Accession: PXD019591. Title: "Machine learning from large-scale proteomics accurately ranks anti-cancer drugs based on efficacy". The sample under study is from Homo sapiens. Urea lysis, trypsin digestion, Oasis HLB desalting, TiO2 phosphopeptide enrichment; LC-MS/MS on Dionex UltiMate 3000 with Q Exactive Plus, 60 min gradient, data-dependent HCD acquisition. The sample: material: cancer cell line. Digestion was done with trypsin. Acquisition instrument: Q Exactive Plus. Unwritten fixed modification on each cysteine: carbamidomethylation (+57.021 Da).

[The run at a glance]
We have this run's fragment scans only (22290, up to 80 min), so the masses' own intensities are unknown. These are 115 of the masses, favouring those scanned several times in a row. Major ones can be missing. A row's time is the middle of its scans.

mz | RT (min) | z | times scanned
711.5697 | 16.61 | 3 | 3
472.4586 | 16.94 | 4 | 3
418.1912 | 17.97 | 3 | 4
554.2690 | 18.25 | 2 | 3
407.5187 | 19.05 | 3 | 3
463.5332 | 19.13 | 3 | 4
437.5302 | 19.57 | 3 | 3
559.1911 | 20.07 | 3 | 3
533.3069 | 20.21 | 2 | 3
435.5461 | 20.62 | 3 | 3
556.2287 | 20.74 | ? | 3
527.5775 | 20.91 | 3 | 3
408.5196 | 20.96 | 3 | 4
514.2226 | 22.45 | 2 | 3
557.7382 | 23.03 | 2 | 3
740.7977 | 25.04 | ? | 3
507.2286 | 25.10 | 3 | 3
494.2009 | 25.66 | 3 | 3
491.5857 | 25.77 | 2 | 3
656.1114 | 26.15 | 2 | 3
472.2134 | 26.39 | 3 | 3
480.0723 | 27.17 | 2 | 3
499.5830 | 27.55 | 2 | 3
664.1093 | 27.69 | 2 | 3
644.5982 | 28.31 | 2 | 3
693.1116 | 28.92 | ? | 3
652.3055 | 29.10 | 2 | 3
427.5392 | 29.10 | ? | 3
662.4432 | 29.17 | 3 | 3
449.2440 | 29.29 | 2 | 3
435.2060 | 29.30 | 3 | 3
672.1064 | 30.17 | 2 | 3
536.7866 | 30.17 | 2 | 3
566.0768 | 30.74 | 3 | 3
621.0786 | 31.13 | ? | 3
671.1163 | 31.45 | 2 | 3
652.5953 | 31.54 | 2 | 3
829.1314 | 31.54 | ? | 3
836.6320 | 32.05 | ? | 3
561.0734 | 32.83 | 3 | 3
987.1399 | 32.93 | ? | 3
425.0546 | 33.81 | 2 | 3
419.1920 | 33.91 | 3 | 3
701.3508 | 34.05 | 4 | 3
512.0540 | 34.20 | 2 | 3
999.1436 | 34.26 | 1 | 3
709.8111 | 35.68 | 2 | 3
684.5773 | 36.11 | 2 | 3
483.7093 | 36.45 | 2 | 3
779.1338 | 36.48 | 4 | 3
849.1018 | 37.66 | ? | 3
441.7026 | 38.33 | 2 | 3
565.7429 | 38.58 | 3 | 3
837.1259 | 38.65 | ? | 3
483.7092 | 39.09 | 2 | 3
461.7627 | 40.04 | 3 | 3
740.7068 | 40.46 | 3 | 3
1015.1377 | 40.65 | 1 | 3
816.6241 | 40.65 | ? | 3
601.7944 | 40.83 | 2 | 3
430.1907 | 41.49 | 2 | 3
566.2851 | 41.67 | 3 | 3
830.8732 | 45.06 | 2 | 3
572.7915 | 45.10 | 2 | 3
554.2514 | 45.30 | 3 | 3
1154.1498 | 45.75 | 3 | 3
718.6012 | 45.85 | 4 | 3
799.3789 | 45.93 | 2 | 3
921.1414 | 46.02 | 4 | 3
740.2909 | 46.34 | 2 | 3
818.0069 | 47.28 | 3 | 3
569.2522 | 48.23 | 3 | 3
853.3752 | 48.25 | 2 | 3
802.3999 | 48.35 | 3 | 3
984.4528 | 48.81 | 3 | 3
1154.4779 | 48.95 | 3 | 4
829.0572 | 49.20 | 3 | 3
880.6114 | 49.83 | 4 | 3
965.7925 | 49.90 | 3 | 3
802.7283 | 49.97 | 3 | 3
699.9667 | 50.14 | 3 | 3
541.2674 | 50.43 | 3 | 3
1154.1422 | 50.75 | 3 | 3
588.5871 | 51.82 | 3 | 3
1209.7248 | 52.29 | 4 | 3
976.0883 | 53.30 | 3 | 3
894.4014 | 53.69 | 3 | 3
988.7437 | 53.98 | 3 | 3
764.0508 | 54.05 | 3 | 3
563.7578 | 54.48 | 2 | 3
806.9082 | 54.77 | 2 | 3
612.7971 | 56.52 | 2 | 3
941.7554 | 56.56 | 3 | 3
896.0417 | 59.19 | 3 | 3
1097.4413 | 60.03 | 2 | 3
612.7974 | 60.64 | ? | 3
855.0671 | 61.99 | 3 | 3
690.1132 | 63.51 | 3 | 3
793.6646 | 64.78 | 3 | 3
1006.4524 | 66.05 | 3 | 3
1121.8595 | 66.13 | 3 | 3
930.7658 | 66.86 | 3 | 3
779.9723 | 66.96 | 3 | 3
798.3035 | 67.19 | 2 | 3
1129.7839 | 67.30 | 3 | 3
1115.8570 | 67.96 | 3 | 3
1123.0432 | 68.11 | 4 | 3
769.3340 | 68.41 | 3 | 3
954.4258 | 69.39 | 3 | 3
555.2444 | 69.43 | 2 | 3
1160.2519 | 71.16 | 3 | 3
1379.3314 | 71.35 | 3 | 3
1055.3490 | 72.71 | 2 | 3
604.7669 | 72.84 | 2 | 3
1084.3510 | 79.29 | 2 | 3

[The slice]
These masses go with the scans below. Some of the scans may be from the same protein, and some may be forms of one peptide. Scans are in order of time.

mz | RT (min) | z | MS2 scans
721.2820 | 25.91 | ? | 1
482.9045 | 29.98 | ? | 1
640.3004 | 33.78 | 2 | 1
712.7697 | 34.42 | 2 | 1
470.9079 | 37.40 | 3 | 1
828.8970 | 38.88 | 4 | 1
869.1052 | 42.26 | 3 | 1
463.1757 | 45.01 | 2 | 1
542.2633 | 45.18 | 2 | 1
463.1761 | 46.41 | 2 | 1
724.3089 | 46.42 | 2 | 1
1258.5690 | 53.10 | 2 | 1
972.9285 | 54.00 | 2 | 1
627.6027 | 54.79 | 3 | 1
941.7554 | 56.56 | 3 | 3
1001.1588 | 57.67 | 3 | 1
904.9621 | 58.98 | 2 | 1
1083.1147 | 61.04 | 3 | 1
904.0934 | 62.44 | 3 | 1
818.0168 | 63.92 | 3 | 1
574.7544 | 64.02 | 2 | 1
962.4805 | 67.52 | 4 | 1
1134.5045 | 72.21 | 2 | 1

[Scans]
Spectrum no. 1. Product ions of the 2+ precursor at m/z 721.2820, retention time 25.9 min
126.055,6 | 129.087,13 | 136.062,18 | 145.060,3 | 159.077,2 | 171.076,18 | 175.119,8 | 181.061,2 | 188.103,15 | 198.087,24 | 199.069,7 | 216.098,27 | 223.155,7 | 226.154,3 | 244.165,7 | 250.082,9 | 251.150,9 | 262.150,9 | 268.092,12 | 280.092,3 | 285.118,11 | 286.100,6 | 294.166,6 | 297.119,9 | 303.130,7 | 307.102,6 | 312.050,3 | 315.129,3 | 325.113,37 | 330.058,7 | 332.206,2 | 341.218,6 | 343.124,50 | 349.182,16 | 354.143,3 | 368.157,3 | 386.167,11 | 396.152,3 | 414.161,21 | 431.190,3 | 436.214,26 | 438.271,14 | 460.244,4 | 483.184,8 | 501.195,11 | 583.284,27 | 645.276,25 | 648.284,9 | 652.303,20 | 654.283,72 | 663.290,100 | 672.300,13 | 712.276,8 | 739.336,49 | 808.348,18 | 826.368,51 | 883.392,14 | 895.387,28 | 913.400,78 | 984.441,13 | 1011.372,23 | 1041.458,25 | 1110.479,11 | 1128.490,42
Fragment ions:
145.060,internal-SG
159.077,internal-AS
175.119,y1
188.103,a2
198.087,b2-H2O
199.069,b2-NH3
216.098,b2
262.150,y2
285.118,b3-H2O
286.100,b3-NH3
303.130,b3
343.124,b4-NH3
349.182,y3
414.161,b5-NH3
431.190,b5
436.214,y4
501.195,b6-NH3
583.284,y5
652.303,y6-H3PO4
672.300,precursor-H3PO4++
712.276,precursor-H2O++
739.336,y7-H3PO4
826.368,y8-H3PO4
913.400,y9-H3PO4
984.441,y10-H3PO4
1011.372,y9
1041.458,y11-H3PO4
1128.490,y12-H3PO4
Top candidate: QSSGASSSS(+79.97)FSSSR
Confidence: probable
Lower-ranked matches: QSSGASSS(+79.97)SFSSSR [unlikely]
Protein: ATP-dependent RNA helicase DDX3X (DDX3X, O00571)

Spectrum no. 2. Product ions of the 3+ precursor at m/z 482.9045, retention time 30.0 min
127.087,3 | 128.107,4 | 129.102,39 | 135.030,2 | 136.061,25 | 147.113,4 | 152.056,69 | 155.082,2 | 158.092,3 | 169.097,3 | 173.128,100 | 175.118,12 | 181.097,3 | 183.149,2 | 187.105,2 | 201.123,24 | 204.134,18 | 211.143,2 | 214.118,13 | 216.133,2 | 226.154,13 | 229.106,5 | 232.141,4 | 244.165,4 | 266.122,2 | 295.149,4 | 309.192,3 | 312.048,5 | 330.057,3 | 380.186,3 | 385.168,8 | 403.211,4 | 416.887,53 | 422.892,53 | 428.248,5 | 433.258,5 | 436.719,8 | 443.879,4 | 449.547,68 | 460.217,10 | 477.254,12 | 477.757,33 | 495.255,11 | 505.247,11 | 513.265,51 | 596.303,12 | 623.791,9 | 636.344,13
Fragment ions:
129.102,y1-H2O
147.113,y1
173.128,a2
187.105,y2-NH3
201.123,b2
204.134,y2
460.217,y8++
495.255,y5-H2O
513.265,y5
596.303,y6-H3PO4
623.791,y11++
Top candidate: SLVNNPKT(+79.97)PPDGK
Confidence: confident
Lower-ranked matches: none found
Protein: Retroelement silencing factor 1 (RESF1, Q9HCM1)

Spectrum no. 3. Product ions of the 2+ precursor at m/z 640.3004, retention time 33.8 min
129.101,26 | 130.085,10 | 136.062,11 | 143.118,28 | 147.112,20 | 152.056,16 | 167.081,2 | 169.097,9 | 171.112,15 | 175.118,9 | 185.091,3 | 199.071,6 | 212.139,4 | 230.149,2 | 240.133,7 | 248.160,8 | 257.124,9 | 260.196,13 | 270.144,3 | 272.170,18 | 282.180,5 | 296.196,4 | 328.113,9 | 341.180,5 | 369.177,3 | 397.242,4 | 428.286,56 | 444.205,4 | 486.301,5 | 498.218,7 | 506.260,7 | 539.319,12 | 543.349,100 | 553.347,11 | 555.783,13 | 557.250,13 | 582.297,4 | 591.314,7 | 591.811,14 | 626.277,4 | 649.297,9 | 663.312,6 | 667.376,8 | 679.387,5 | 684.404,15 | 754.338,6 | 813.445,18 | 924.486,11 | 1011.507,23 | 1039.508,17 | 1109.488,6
Fragment ions:
129.101,y1-H2O
130.085,y1-NH3
143.118,a2
147.112,y1
169.097,internal-PA
171.112,b2
240.133,b3-H3PO4
257.124,internal-QQ
260.196,y2
282.180,internal-PAL
369.177,b4-H3PO4
428.286,y4
498.218,b5-H3PO4
506.260,y9-H3PO4++
539.319,y5-NH3
591.314,precursor-H3PO4++
626.277,b6-H3PO4
667.376,y6-NH3
684.404,y6
754.338,b7-H3PO4
813.445,y7
924.486,y8-H2O
1011.507,y9-H3PO4
1109.488,y9
Top candidate: AVS(+79.97)EEQQPALK
Confidence: confident
Lower-ranked matches: none found
Protein: ATP-binding cassette sub-family F member 1 (ABCF1, Q8NE71)

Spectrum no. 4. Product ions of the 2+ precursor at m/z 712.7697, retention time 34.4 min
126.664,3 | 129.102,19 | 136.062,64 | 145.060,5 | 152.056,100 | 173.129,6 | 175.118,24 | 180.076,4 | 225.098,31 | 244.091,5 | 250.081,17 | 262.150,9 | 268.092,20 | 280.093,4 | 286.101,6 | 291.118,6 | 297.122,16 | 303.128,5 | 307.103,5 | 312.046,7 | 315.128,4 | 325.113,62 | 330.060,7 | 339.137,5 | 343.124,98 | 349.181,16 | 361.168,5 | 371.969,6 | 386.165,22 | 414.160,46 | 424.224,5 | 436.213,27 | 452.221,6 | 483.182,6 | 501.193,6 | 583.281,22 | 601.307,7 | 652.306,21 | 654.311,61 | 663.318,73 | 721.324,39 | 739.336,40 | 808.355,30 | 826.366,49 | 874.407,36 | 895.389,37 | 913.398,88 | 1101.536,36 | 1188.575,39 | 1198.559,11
Relative to scan 1, this peptide measures about 17.02 Da lighter. The peaks in common include scan 1's y1, y2, y3, y4 and y5. Shifted by that mass: that scan's b3 to 286.101, b5 to 414.160.
Fragment ions:
145.060,internal-SG
175.118,y1
262.150,y2
268.092,b3-H2O
286.101,b3
303.128,internal-SSGA
315.128,a4
325.113,b4-H2O
343.124,b4
349.181,y3
386.165,a5
414.160,b5
436.213,y4
483.182,b6-H2O
501.193,b6
583.281,y5
652.306,y6-H3PO4
739.336,y7-H3PO4
826.366,y8-H3PO4
913.398,y9-H3PO4
Top candidate: (-17.03)-QSSGASSSS(+79.97)FSSSR
Confidence: probable
Lower-ranked matches: (-17.03)-QSSGASSS(+79.97)SFSSSR [unlikely]
Protein: ATP-dependent RNA helicase DDX3X (DDX3X, O00571)

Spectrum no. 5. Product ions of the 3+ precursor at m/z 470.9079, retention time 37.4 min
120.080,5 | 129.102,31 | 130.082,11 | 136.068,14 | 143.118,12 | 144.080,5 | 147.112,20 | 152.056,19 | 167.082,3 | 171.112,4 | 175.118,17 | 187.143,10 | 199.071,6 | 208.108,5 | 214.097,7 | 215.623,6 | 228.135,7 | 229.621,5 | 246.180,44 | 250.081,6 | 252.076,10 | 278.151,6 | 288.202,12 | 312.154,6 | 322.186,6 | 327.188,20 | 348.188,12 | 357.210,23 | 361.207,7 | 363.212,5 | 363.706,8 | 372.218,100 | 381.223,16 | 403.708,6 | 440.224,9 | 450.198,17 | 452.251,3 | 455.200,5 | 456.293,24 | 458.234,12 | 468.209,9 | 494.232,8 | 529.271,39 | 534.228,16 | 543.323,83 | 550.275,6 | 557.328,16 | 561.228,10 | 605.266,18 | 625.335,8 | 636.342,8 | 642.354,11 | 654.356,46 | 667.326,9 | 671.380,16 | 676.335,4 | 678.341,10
Fragment ions:
175.118,y1
229.621,b4++
288.202,y2
440.224,b4-H2O
455.200,y3
456.293,y4-H3PO4
458.234,b4
529.271,b5
543.323,y5-H3PO4
642.354,b6
671.380,y6-H3PO4
Top candidate: KNNTALQSVS(+79.97)LR
Confidence: confident
Lower-ranked matches: none found
Protein: Rho guanine nucleotide exchange factor 2 (ARHGEF2, Q92974)

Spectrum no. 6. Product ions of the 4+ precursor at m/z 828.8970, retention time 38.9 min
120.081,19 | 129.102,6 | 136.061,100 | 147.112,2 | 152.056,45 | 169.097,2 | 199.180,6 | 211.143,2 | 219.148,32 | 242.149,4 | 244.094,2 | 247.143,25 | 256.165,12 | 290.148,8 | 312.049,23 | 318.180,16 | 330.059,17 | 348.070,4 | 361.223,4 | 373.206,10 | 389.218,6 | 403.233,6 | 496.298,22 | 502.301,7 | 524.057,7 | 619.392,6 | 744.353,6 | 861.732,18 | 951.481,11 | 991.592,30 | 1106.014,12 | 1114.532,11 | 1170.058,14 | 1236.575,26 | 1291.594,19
Fragment ions:
120.081,imm F
129.102,y1-H2O
147.112,y1
219.148,a2
242.149,y4-H2O++
247.143,b2
256.165,internal-AAL
290.148,internal-FAA
318.180,b3
361.223,a4
373.206,y3
389.218,b4
403.233,internal-FAAL
496.298,y9++
502.301,b5
619.392,internal-PPKPAK
951.481,y16++
991.592,y9
1236.575,y21-H3PO4++
Top candidate: VFAALIQDQS(+79.97)EEEEEEEKHPPKPAKPEK
Confidence: probable
Lower-ranked matches: none found
Protein: ATP-binding cassette sub-family F member 1 (ABCF1, Q8NE71)

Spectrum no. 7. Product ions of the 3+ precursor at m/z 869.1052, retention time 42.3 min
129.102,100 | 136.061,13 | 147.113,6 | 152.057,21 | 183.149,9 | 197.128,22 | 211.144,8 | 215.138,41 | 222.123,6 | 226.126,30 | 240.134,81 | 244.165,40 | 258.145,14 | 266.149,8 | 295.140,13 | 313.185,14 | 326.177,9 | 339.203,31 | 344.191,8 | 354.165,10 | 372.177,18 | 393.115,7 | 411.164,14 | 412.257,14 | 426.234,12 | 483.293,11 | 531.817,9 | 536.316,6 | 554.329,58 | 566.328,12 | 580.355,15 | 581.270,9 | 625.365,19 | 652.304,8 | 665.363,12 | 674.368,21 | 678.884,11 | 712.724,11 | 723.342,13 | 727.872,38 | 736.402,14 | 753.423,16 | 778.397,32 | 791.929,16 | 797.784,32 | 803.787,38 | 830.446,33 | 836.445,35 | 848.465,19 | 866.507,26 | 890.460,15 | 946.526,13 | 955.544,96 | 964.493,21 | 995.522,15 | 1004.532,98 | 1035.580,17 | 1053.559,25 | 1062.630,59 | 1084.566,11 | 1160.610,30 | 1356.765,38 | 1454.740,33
Fragment ions:
129.102,y1-H2O
147.113,y1
183.149,internal-PI-CO
197.128,internal-PV
211.144,internal-PI
215.138,a2
240.134,internal-EK-H2O
244.165,y2
258.145,internal-EK
313.185,y3-H3PO4
339.203,internal-PIQ
344.191,internal-QSK
354.165,b3-H2O
372.177,b3
393.115,internal-PQS(+79.97)
411.164,y3
412.257,y4-H3PO4
426.234,internal-PIQS
483.293,y5-H3PO4
531.817,y11-H3PO4++
554.329,y6-H3PO4
581.270,y5
625.365,y7-H3PO4
652.304,y6
674.368,b12-H3PO4++
723.342,y7
727.872,y14-H3PO4++
753.423,y8-H3PO4
791.929,y15-H3PO4++
836.445,precursor-H3PO4+++
866.507,y9-H3PO4
964.493,y9
1004.532,y19-H3PO4++
1035.580,b9-H2O
1062.630,y11-H3PO4
1160.610,y11
1454.740,y14-H3PO4
Top candidate: ELEKPIQSKPQS(+79.97)PVIQAAAVS(+79.97)PK
Confidence: confident
Lower-ranked matches: none found
Protein: Brefeldin A-inhibited guanine nucleotide-exchange protein 2 (ARFGEF2, Q9Y6D5)

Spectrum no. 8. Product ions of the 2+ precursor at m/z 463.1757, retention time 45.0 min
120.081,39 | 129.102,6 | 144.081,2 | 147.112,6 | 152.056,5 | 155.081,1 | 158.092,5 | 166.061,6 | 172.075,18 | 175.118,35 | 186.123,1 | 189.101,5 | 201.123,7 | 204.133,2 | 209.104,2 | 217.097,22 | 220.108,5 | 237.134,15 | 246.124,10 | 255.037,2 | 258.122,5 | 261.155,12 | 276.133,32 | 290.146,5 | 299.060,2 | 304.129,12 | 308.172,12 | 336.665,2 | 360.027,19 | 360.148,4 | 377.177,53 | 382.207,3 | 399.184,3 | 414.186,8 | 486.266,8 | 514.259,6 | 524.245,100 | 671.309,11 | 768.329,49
Fragment ions:
120.081,imm F
158.092,y1-NH3
175.118,y1
255.037,b2
290.146,y2
304.129,b3-H3PO4
360.148,y3-NH3
377.177,y3
414.186,precursor-H3PO4++
524.245,y4
671.309,y5
Top candidate: SS(+79.97)FFSDR
Confidence: possible
Lower-ranked matches: S(+79.97)SFFSDR [possible]
Protein: ATP-dependent RNA helicase DDX3X (DDX3X, O00571)

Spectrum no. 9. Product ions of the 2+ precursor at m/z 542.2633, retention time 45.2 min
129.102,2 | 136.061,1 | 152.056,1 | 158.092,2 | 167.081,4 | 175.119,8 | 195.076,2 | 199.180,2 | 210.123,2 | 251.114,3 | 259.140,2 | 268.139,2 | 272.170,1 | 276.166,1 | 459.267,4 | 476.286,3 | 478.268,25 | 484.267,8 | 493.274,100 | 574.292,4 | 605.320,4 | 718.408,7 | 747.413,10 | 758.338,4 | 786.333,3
Fragment ions:
158.092,y1-NH3
175.119,y1
259.140,y2-NH3
268.139,b2-H3PO4
276.166,y2
476.286,y4
493.274,precursor-H3PO4++
605.320,y5
718.408,y6
Top candidate: (+42.01)-S(+79.97)RIESLTR
Confidence: confident
Lower-ranked matches: none found
Protein: Rho guanine nucleotide exchange factor 2 (ARHGEF2, Q92974)

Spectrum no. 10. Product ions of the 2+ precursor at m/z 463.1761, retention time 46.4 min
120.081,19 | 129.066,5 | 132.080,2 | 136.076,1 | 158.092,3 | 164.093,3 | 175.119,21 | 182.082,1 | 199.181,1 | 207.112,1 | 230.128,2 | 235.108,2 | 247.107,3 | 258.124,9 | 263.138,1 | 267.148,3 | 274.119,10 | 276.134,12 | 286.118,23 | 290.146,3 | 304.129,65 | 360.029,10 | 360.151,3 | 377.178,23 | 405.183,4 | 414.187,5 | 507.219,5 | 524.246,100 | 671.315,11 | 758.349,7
Fragment ions:
120.081,imm F
158.092,y1-NH3
175.119,y1
207.112,internal-SF-CO
235.108,internal-SF
290.146,y2
304.129,b3-H3PO4
360.151,y3-NH3
377.178,y3
414.187,precursor-H3PO4++
507.219,y4-NH3
524.246,y4
671.315,y5
758.349,y6
Top candidate: S(+79.97)SFFSDR
Confidence: probable
Lower-ranked matches: SS(+79.97)FFSDR [unlikely]
Protein: ATP-dependent RNA helicase DDX3X (DDX3X, O00571)

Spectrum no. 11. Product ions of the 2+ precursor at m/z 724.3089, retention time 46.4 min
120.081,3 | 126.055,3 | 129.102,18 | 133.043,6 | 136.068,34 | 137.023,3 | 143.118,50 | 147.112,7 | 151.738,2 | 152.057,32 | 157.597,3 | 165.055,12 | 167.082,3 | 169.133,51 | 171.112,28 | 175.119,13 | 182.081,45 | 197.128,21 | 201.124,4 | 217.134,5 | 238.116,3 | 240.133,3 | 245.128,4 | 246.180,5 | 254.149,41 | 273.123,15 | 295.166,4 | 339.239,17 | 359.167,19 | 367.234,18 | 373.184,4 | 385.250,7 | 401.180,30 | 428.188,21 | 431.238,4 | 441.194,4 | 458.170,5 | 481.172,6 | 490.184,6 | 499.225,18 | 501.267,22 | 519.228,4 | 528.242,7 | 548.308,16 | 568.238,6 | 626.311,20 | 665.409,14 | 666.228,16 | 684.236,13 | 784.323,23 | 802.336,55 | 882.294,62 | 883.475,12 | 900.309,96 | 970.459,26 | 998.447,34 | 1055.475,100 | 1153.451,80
Fragment ions:
143.118,internal-GI-CO
169.133,internal-PV-CO
171.112,internal-GI
182.081,y1
197.128,internal-PV
254.149,internal-PVG
295.166,y2
359.167,b3
367.234,internal-PVGI
428.188,b4-H3PO4
490.184,b9-H2O++
499.225,b5-H3PO4
528.242,b11-H3PO4++
548.308,y5
666.228,b6-H2O
684.236,b6
802.336,b8-H3PO4
882.294,b8-H2O
900.309,b8
998.447,b10-H3PO4
1055.475,b11-H3PO4
1153.451,b11
Top candidate: RSDS(+79.97)ASSEPVGIY
Confidence: probable
Lower-ranked matches: none found
Protein: Protein kinase C delta type (PRKCD, Q05655)

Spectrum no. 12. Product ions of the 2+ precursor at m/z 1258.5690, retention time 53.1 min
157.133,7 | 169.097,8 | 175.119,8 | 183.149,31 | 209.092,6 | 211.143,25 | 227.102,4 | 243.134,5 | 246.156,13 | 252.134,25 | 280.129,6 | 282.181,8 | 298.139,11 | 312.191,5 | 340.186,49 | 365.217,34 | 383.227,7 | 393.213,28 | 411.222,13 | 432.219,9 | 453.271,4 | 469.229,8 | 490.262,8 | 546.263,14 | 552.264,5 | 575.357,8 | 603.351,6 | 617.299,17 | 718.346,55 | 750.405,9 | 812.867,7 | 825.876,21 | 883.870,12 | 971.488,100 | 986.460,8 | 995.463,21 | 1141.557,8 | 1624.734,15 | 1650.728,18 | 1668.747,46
Fragment ions:
169.097,internal-PA
175.119,y1
183.149,internal-LP-CO
209.092,b2-H2O
211.143,internal-LP
227.102,b2
243.134,internal-LE
246.156,y2
280.129,b3-H2O
282.181,internal-PAL
298.139,b3
340.186,internal-PLE
383.227,a4
393.213,b4-H2O
411.222,b4
432.219,y4
453.271,internal-LPLE
490.262,b5-H2O
546.263,y5
552.264,internal-PLEPD
603.351,b6-H2O
617.299,y6
718.346,y7
750.405,b7
883.870,y18++
971.488,y10
1141.557,y12-H3PO4
1668.747,y18-H3PO4
Top candidate: EPALPLEPDSGGNTS(+79.97)PGVTANGEAR
Confidence: probable
Lower-ranked matches: EPALPLEPDSGGNT(+79.97)SPGVTANGEAR [unlikely]
Protein: Rho guanine nucleotide exchange factor 2 (ARHGEF2, Q92974)

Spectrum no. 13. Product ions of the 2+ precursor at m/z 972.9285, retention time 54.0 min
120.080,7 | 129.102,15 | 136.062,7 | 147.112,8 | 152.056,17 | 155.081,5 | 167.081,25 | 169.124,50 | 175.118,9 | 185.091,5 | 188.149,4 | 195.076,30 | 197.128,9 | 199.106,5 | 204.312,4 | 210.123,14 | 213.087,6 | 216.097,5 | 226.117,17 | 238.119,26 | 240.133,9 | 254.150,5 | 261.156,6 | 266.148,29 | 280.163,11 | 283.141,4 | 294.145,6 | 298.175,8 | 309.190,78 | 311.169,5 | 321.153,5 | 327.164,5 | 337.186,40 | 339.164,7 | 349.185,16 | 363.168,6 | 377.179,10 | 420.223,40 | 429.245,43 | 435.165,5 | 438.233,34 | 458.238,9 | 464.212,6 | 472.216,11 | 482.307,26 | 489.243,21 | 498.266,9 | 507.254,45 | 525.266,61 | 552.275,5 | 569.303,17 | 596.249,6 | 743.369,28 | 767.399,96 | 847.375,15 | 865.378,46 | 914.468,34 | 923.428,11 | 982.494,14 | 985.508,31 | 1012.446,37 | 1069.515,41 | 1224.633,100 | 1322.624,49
Fragment ions:
120.080,imm F
129.102,y1-H2O
147.112,y1
167.081,internal-SP-H2O
185.091,internal-SP
197.128,internal-PV
199.106,internal-PT
238.119,b3-H3PO4
240.133,internal-PAA
261.156,y2
280.163,internal-PVT-H2O
283.141,internal-PAN
298.175,internal-PVT
311.169,internal-PAAA
327.164,internal-SPAA
337.186,b4-H3PO4
429.245,y4
435.165,b4
438.233,b5-H3PO4
458.238,internal-PAAAF
498.266,y5-H3PO4
525.266,b6-H3PO4
569.303,y6-H3PO4
596.249,y5
767.399,y8-H3PO4
847.375,y8-H2O
865.378,y8
914.468,y9-H3PO4
982.494,b11-H3PO4
985.508,y10-H3PO4
1012.446,y9
1224.633,y13-H3PO4
1322.624,y13
Top candidate: AS(+79.97)PVTSPAAAFPTAS(+79.97)PANK
Confidence: probable
Lower-ranked matches: none found
Protein: Bromodomain adjacent to zinc finger domain protein 2A (BAZ2A, Q9UIF9)

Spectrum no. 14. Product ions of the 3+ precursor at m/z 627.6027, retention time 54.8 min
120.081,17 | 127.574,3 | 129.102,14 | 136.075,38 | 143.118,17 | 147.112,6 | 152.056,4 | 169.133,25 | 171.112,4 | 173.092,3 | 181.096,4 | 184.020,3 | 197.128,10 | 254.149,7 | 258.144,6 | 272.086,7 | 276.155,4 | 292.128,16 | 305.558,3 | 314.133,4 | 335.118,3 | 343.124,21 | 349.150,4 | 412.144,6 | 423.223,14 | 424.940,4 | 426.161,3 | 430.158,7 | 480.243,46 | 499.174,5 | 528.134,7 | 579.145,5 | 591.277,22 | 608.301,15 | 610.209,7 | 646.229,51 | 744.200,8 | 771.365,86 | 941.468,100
Fragment ions:
120.081,imm F
129.102,y1-H2O
136.075,imm Y
143.118,internal-GI-CO
147.112,y1
169.133,internal-PV-CO
171.112,internal-GI
197.128,internal-PV
254.149,internal-PVG
258.144,y2-H2O
272.086,b3-H3PO4
276.155,y2
292.128,internal-YQ
314.133,internal-SEP
343.124,b4-H3PO4
349.150,internal-YQG
423.223,y3
430.158,b5-H3PO4
480.243,y4
528.134,b5
591.277,y5-NH3
608.301,y5
646.229,b7-H3PO4
744.200,b7
771.365,y6
941.468,y8
Top candidate: S(+79.97)DSASSEPVGIYQGFEK
Confidence: possible
Lower-ranked matches: SDS(+79.97)ASSEPVGIYQGFEK [possible]; SDSAS(+79.97)SEPVGIYQGFEK [unlikely]; SDSASS(+79.97)EPVGIYQGFEK [unlikely]
Protein: Protein kinase C delta type (PRKCD, Q05655)

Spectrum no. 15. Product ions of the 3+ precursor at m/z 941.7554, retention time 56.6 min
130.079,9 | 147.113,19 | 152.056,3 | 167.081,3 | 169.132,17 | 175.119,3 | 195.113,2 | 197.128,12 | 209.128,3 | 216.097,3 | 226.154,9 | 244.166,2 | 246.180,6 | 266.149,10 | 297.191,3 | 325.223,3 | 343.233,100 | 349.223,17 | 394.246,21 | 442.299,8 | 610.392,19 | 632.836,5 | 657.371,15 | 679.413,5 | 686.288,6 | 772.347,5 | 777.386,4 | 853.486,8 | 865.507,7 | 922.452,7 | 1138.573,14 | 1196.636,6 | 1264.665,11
Fragment ions:
147.113,y1
169.132,internal-PV-CO
195.113,internal-PP
197.128,internal-PV
209.128,b2-NH3
216.097,internal-QS
226.154,b2
246.180,y2
266.149,internal-PPA
325.223,y3-H2O
343.233,y3
394.246,b4
442.299,y4
610.392,y6
632.836,y12-H3PO4++
657.371,b7-H3PO4
679.413,y7-H3PO4
686.288,internal-PPS(+79.97)PVQ
777.386,y7
853.486,b9-H3PO4
1196.636,b12-H3PO4
1264.665,y12-H3PO4
Top candidate: KPPAPPS(+79.97)PVQSQS(+79.97)PSTNWS(+79.97)PAVPVK
Confidence: probable
Lower-ranked matches: none found
Protein: Serine/arginine repetitive matrix protein 1 (SRRM1, Q8IYB3)

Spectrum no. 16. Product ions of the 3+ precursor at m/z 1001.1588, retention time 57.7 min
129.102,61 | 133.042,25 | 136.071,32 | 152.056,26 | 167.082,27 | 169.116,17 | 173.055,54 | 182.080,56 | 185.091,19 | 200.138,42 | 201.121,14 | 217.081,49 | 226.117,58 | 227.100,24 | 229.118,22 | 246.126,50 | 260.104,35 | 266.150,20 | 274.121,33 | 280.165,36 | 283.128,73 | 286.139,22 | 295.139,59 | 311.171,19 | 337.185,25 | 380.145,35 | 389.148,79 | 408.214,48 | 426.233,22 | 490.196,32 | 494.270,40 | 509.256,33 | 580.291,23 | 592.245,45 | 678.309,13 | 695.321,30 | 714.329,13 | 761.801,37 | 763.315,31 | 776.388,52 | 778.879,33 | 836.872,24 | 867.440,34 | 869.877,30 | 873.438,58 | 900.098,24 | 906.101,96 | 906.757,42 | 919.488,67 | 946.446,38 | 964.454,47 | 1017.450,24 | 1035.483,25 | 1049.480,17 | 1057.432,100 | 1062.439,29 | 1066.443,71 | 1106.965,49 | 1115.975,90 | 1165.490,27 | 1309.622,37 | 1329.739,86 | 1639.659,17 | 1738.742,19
Fragment ions:
129.102,y1-H2O
246.126,y5-H2O++
408.214,y4
509.256,y5
580.291,y6
695.321,y7
836.872,y16++
919.488,b8
964.454,y10-H3PO4
1035.483,y11-H3PO4
1062.439,y10
1329.739,b12
Top candidate: KLPEPEPQPLSLPSLQNASS(+79.97)LDATSSSK
Confidence: likely
Lower-ranked matches: KLPEPEPQPLSLPSLQNAS(+79.97)SLDATSSSK [unlikely]
Protein: DENN domain-containing protein 1C (DENND1C, Q8IV53)

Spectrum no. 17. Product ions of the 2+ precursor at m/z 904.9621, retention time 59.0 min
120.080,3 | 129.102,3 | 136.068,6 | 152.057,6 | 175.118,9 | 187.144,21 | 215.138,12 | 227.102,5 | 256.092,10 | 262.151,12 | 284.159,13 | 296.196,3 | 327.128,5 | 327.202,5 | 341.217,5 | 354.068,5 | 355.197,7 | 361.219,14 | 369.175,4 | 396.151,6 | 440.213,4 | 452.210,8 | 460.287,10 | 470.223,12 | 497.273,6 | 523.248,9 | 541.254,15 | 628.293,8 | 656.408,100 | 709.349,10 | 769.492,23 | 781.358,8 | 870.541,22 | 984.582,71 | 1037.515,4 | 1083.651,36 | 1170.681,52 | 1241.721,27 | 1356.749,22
Fragment ions:
175.118,y1
187.144,a2
215.138,b2
262.151,y2
284.159,b3-H3PO4
296.196,internal-PVV
354.068,internal-S(+79.97)AD
355.197,b4-H3PO4
361.219,y3
460.287,y4
470.223,b5-H3PO4
628.293,b7-H3PO4
656.408,y6
769.492,y7
870.541,y8
984.582,y9
1083.651,y10
1170.681,y11
1241.721,y12
1356.749,y13
Top candidate: TLS(+79.97)ADASVNTLPVVVSR
Confidence: probable
Lower-ranked matches: T(+79.97)LSADASVNTLPVVVSR [unlikely]
Protein: La-related protein 4B (LARP4B, Q92615)

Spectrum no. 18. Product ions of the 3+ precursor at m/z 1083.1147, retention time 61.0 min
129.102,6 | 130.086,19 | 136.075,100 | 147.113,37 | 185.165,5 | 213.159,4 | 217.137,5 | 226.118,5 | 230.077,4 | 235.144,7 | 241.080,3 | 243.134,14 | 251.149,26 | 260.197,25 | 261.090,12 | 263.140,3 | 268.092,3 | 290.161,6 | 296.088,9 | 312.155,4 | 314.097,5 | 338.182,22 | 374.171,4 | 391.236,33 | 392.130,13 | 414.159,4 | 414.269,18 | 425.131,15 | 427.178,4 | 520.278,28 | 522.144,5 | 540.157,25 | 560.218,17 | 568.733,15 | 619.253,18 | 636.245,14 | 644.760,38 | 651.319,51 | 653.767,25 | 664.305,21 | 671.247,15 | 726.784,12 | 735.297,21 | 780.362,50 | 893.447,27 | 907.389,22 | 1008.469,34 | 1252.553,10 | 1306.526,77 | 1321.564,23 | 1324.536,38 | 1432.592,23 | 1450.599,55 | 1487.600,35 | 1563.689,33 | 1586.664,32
Fragment ions:
129.102,y1-H2O
130.086,y1-NH3
136.075,imm Y
147.113,y1
185.165,internal-VI-CO
213.159,internal-VI
230.077,internal-ND
235.144,internal-YV-CO
243.134,internal-IE
251.149,b2
260.197,y2
261.090,internal-EM
263.140,internal-YV
338.182,b3
374.171,internal-LEM
391.236,y3
392.130,internal-MEM
414.159,internal-SPND
520.278,y4
560.218,b10-NH3++
568.733,b10++
619.253,b11++
651.319,y5
653.767,b12-H2O++
664.305,b6
735.297,b13-H2O++
780.362,y6
893.447,y7
907.389,b8
1008.469,y8
1252.553,y10
1306.526,b12-H2O
1321.564,y11-H3PO4
1324.536,b12
1450.599,y12-H3PO4
1487.600,b13
1563.689,y13-H3PO4
1586.664,b14
Top candidate: HLSPNDNENDTSYVIES(+79.97)DEDLEMEMLK
Confidence: confident
Lower-ranked matches: none found
Protein: Bifunctional 3'-5' exonuclease/ATP-dependent helicase WRN (WRN, Q14191)

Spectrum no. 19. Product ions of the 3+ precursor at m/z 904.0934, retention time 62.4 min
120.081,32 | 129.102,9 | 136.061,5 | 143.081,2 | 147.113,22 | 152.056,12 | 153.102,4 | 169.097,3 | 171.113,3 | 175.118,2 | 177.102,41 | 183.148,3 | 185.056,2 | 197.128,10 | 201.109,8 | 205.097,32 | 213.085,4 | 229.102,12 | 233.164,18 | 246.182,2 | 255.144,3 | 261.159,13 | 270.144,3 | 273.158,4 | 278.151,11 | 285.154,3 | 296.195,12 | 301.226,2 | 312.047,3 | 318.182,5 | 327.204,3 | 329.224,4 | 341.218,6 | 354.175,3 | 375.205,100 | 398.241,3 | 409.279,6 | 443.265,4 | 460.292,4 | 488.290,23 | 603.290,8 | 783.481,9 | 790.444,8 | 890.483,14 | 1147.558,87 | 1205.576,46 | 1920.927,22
Fragment ions:
120.081,imm F
129.102,y1-H2O
147.113,y1
169.097,internal-PA
177.102,a2
197.128,internal-PV
205.097,b2
229.102,internal-PM
233.164,internal-FI-CO
261.159,internal-FI
270.144,internal-PAT
278.151,y2
296.195,internal-PVV
318.182,b3
375.205,y3
409.279,internal-PVVI
488.290,y4
783.481,y7
790.444,y14++
890.483,y16++
Top candidate: GFIDS(+79.97)DTDAEEERIPATPVVIPMK
Confidence: likely
Lower-ranked matches: GFIDSDT(+79.97)DAEEERIPATPVVIPMK [unlikely]
Protein: Mediator of DNA damage checkpoint protein 1 (MDC1, Q14676)

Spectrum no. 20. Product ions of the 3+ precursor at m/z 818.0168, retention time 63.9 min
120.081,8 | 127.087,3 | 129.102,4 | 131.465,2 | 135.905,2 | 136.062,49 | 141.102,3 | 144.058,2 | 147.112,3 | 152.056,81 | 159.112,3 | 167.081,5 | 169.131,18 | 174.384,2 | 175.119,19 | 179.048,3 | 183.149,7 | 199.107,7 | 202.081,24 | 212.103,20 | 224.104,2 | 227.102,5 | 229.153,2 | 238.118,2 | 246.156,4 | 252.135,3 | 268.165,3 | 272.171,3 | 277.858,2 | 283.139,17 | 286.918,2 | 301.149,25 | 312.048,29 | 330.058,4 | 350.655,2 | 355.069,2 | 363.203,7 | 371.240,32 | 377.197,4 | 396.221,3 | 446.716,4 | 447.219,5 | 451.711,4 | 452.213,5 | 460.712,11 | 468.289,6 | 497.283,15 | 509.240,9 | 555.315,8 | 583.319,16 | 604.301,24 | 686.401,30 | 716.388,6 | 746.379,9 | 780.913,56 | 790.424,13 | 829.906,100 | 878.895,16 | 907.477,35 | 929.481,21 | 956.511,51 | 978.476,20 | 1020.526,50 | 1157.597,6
Fragment ions:
175.119,y1
202.081,b2
246.156,y2
268.165,internal-PGL
283.139,b3-H2O
301.149,b3
377.197,y3
396.221,b4-H2O
555.315,y10-H3PO4++
604.301,y10++
686.401,y6
829.906,y15-H3PO4++
878.895,y15++
Top candidate: NSVLS(+79.97)DPGLDS(+79.97)PRTS(+79.97)PVIMAR
Confidence: likely
Lower-ranked matches: NSVLS(+79.97)DPGLDS(+79.97)PRT(+79.97)SPVIMAR [unlikely]
Protein: Rho guanine nucleotide exchange factor 11 (ARHGEF11, O15085)

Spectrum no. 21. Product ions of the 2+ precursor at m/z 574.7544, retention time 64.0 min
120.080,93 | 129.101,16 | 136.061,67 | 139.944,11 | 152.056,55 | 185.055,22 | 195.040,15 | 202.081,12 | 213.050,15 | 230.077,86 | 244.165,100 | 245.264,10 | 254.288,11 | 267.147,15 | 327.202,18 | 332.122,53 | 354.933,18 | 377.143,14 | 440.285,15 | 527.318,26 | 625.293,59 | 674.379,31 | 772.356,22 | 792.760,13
Fragment ions:
120.080,imm F
129.101,y1-H2O
202.081,a2
213.050,b2-NH3
230.077,b2
244.165,y2
327.202,y3-H3PO4
377.143,b3
440.285,y4-H3PO4
527.318,y5-H3PO4
625.293,y5
674.379,y6-H3PO4
772.356,y6
Top candidate: DNFFSLT(+79.97)PK
Confidence: confident
Lower-ranked matches: none found
Protein: Shugoshin 2 (SGO2, Q562F6)

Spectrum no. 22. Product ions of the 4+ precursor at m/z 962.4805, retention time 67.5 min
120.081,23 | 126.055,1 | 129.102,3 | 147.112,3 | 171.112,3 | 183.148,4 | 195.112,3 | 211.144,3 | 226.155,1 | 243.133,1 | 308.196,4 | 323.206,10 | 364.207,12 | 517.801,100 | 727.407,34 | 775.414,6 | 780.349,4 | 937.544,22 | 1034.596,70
Fragment ions:
120.081,imm F
129.102,y1-H2O
147.112,y1
171.112,internal-LG
183.148,internal-PL-CO
195.112,internal-PP
211.144,internal-PL
226.155,internal-PK
243.133,internal-EL
308.196,internal-PPL
323.206,internal-PPK
364.207,y8++
517.801,y11++
727.407,y8
780.349,b7
937.544,y10
1034.596,y11
Top candidate: FTSSQTQSPTPPKPPS(+79.97)PSFELGLSSFPPLPGAAGNLK
Confidence: unlikely
Lower-ranked matches: FTSSQTQS(+79.97)PTPPKPPSPSFELGLSSFPPLPGAAGNLK [unlikely]; FTSSQTQSPT(+79.97)PPKPPSPSFELGLSSFPPLPGAAGNLK [unlikely]; FTSSQTQSPTPPKPPSPSFELGLS(+79.97)SFPPLPGAAGNLK [unlikely]
Protein: La-related protein 4B (LARP4B, Q92615), if the peptide is right

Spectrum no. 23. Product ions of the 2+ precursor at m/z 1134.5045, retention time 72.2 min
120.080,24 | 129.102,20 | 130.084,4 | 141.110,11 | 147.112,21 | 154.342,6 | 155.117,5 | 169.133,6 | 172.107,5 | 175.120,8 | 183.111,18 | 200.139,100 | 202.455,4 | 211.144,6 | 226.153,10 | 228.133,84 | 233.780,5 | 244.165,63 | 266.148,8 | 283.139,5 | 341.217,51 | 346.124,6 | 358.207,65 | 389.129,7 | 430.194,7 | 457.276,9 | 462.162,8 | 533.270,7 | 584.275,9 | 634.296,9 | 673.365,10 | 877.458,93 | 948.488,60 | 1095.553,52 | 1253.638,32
Fragment ions:
120.080,imm F
129.102,y1-H2O
130.084,y1-NH3
147.112,y1
200.139,a2
226.153,y2-H2O
228.133,b2
244.165,y2
341.217,b3
358.207,y3
457.276,y4
462.162,internal-SMDQ
673.365,y6-H3PO4
877.458,y8-H3PO4
948.488,y9-H3PO4
1095.553,y10-H3PO4
1253.638,y12-H3PO4
Top candidate: NLIDSMDQSAFAGFS(+79.97)FVNPK
Confidence: confident
Lower-ranked matches: none found
Protein: Protein kinase C delta type (PRKCD, Q05655)

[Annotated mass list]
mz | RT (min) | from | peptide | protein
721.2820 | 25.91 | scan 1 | QSSGASSSS(+79.97)FSSSR (site uncertain) | DDX3X
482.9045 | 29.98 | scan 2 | SLVNNPKT(+79.97)PPDGK | RESF1
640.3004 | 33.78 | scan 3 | AVS(+79.97)EEQQPALK | ABCF1
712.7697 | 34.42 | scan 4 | (-17.03)-QSSGASSSS(+79.97)FSSSR (site uncertain) | DDX3X
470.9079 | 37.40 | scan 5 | KNNTALQSVS(+79.97)LR | ARHGEF2
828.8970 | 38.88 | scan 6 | VFAALIQDQS(+79.97)EEEEEEEKHPPKPAKPEK | ABCF1
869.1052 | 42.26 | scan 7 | ELEKPIQSKPQS(+79.97)PVIQAAAVS(+79.97)PK | ARFGEF2
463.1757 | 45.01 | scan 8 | SS(+79.97)FFSDR (site uncertain) | DDX3X
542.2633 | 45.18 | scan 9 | (+42.01)-S(+79.97)RIESLTR | ARHGEF2
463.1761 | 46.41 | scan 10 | S(+79.97)SFFSDR (site uncertain) | DDX3X
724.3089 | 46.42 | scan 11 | RSDS(+79.97)ASSEPVGIY | PRKCD
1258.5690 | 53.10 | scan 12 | EPALPLEPDSGGNTS(+79.97)PGVTANGEAR (site uncertain) | ARHGEF2
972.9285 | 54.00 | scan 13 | AS(+79.97)PVTSPAAAFPTAS(+79.97)PANK | BAZ2A
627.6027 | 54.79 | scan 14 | S(+79.97)DSASSEPVGIYQGFEK (site uncertain) | PRKCD
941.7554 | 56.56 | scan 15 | KPPAPPS(+79.97)PVQSQS(+79.97)PSTNWS(+79.97)PAVPVK | SRRM1
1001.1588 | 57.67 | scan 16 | KLPEPEPQPLSLPSLQNASS(+79.97)LDATSSSK (site uncertain) | DENND1C
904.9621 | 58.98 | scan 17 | TLS(+79.97)ADASVNTLPVVVSR (site uncertain) | LARP4B
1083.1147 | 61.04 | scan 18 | HLSPNDNENDTSYVIES(+79.97)DEDLEMEMLK | WRN
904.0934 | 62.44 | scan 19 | GFIDS(+79.97)DTDAEEERIPATPVVIPMK (site uncertain) | MDC1
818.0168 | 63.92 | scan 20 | NSVLS(+79.97)DPGLDS(+79.97)PRTS(+79.97)PVIMAR (site uncertain) | ARHGEF11
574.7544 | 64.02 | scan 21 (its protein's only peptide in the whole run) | DNFFSLT(+79.97)PK | SGO2 (rests on one peptide)
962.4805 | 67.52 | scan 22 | FTSSQTQSPTPPKPPS(+79.97)PSFELGLSSFPPLPGAAGNLK (only a guess) | LARP4B, if the peptide is right
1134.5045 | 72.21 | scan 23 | NLIDSMDQSAFAGFS(+79.97)FVNPK | PRKCD

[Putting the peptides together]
- Scans 1, 4, 8 and 10: 2 peptides of ATP-dependent RNA helicase DDX3X (DDX3X, O00571). These scans cover residues 82-88 and 604-617 of its 662 residues.
- Scans 3 and 6: 2 peptides of ATP-binding cassette sub-family F member 1 (ABCF1, Q8NE71). These scans cover residues 131-158 and 164-174 of its 845 residues.
- Scans 5, 9 and 12: 3 peptides of Rho guanine nucleotide exchange factor 2 (ARHGEF2, Q92974). These scans cover residues 2-9, 100-111 and 682-706 of its 986 residues.
- Scans 11, 14 and 23: 3 peptides of Protein kinase C delta type (PRKCD, Q05655). These scans cover residues 301-318 and 650-669 of its 676 residues.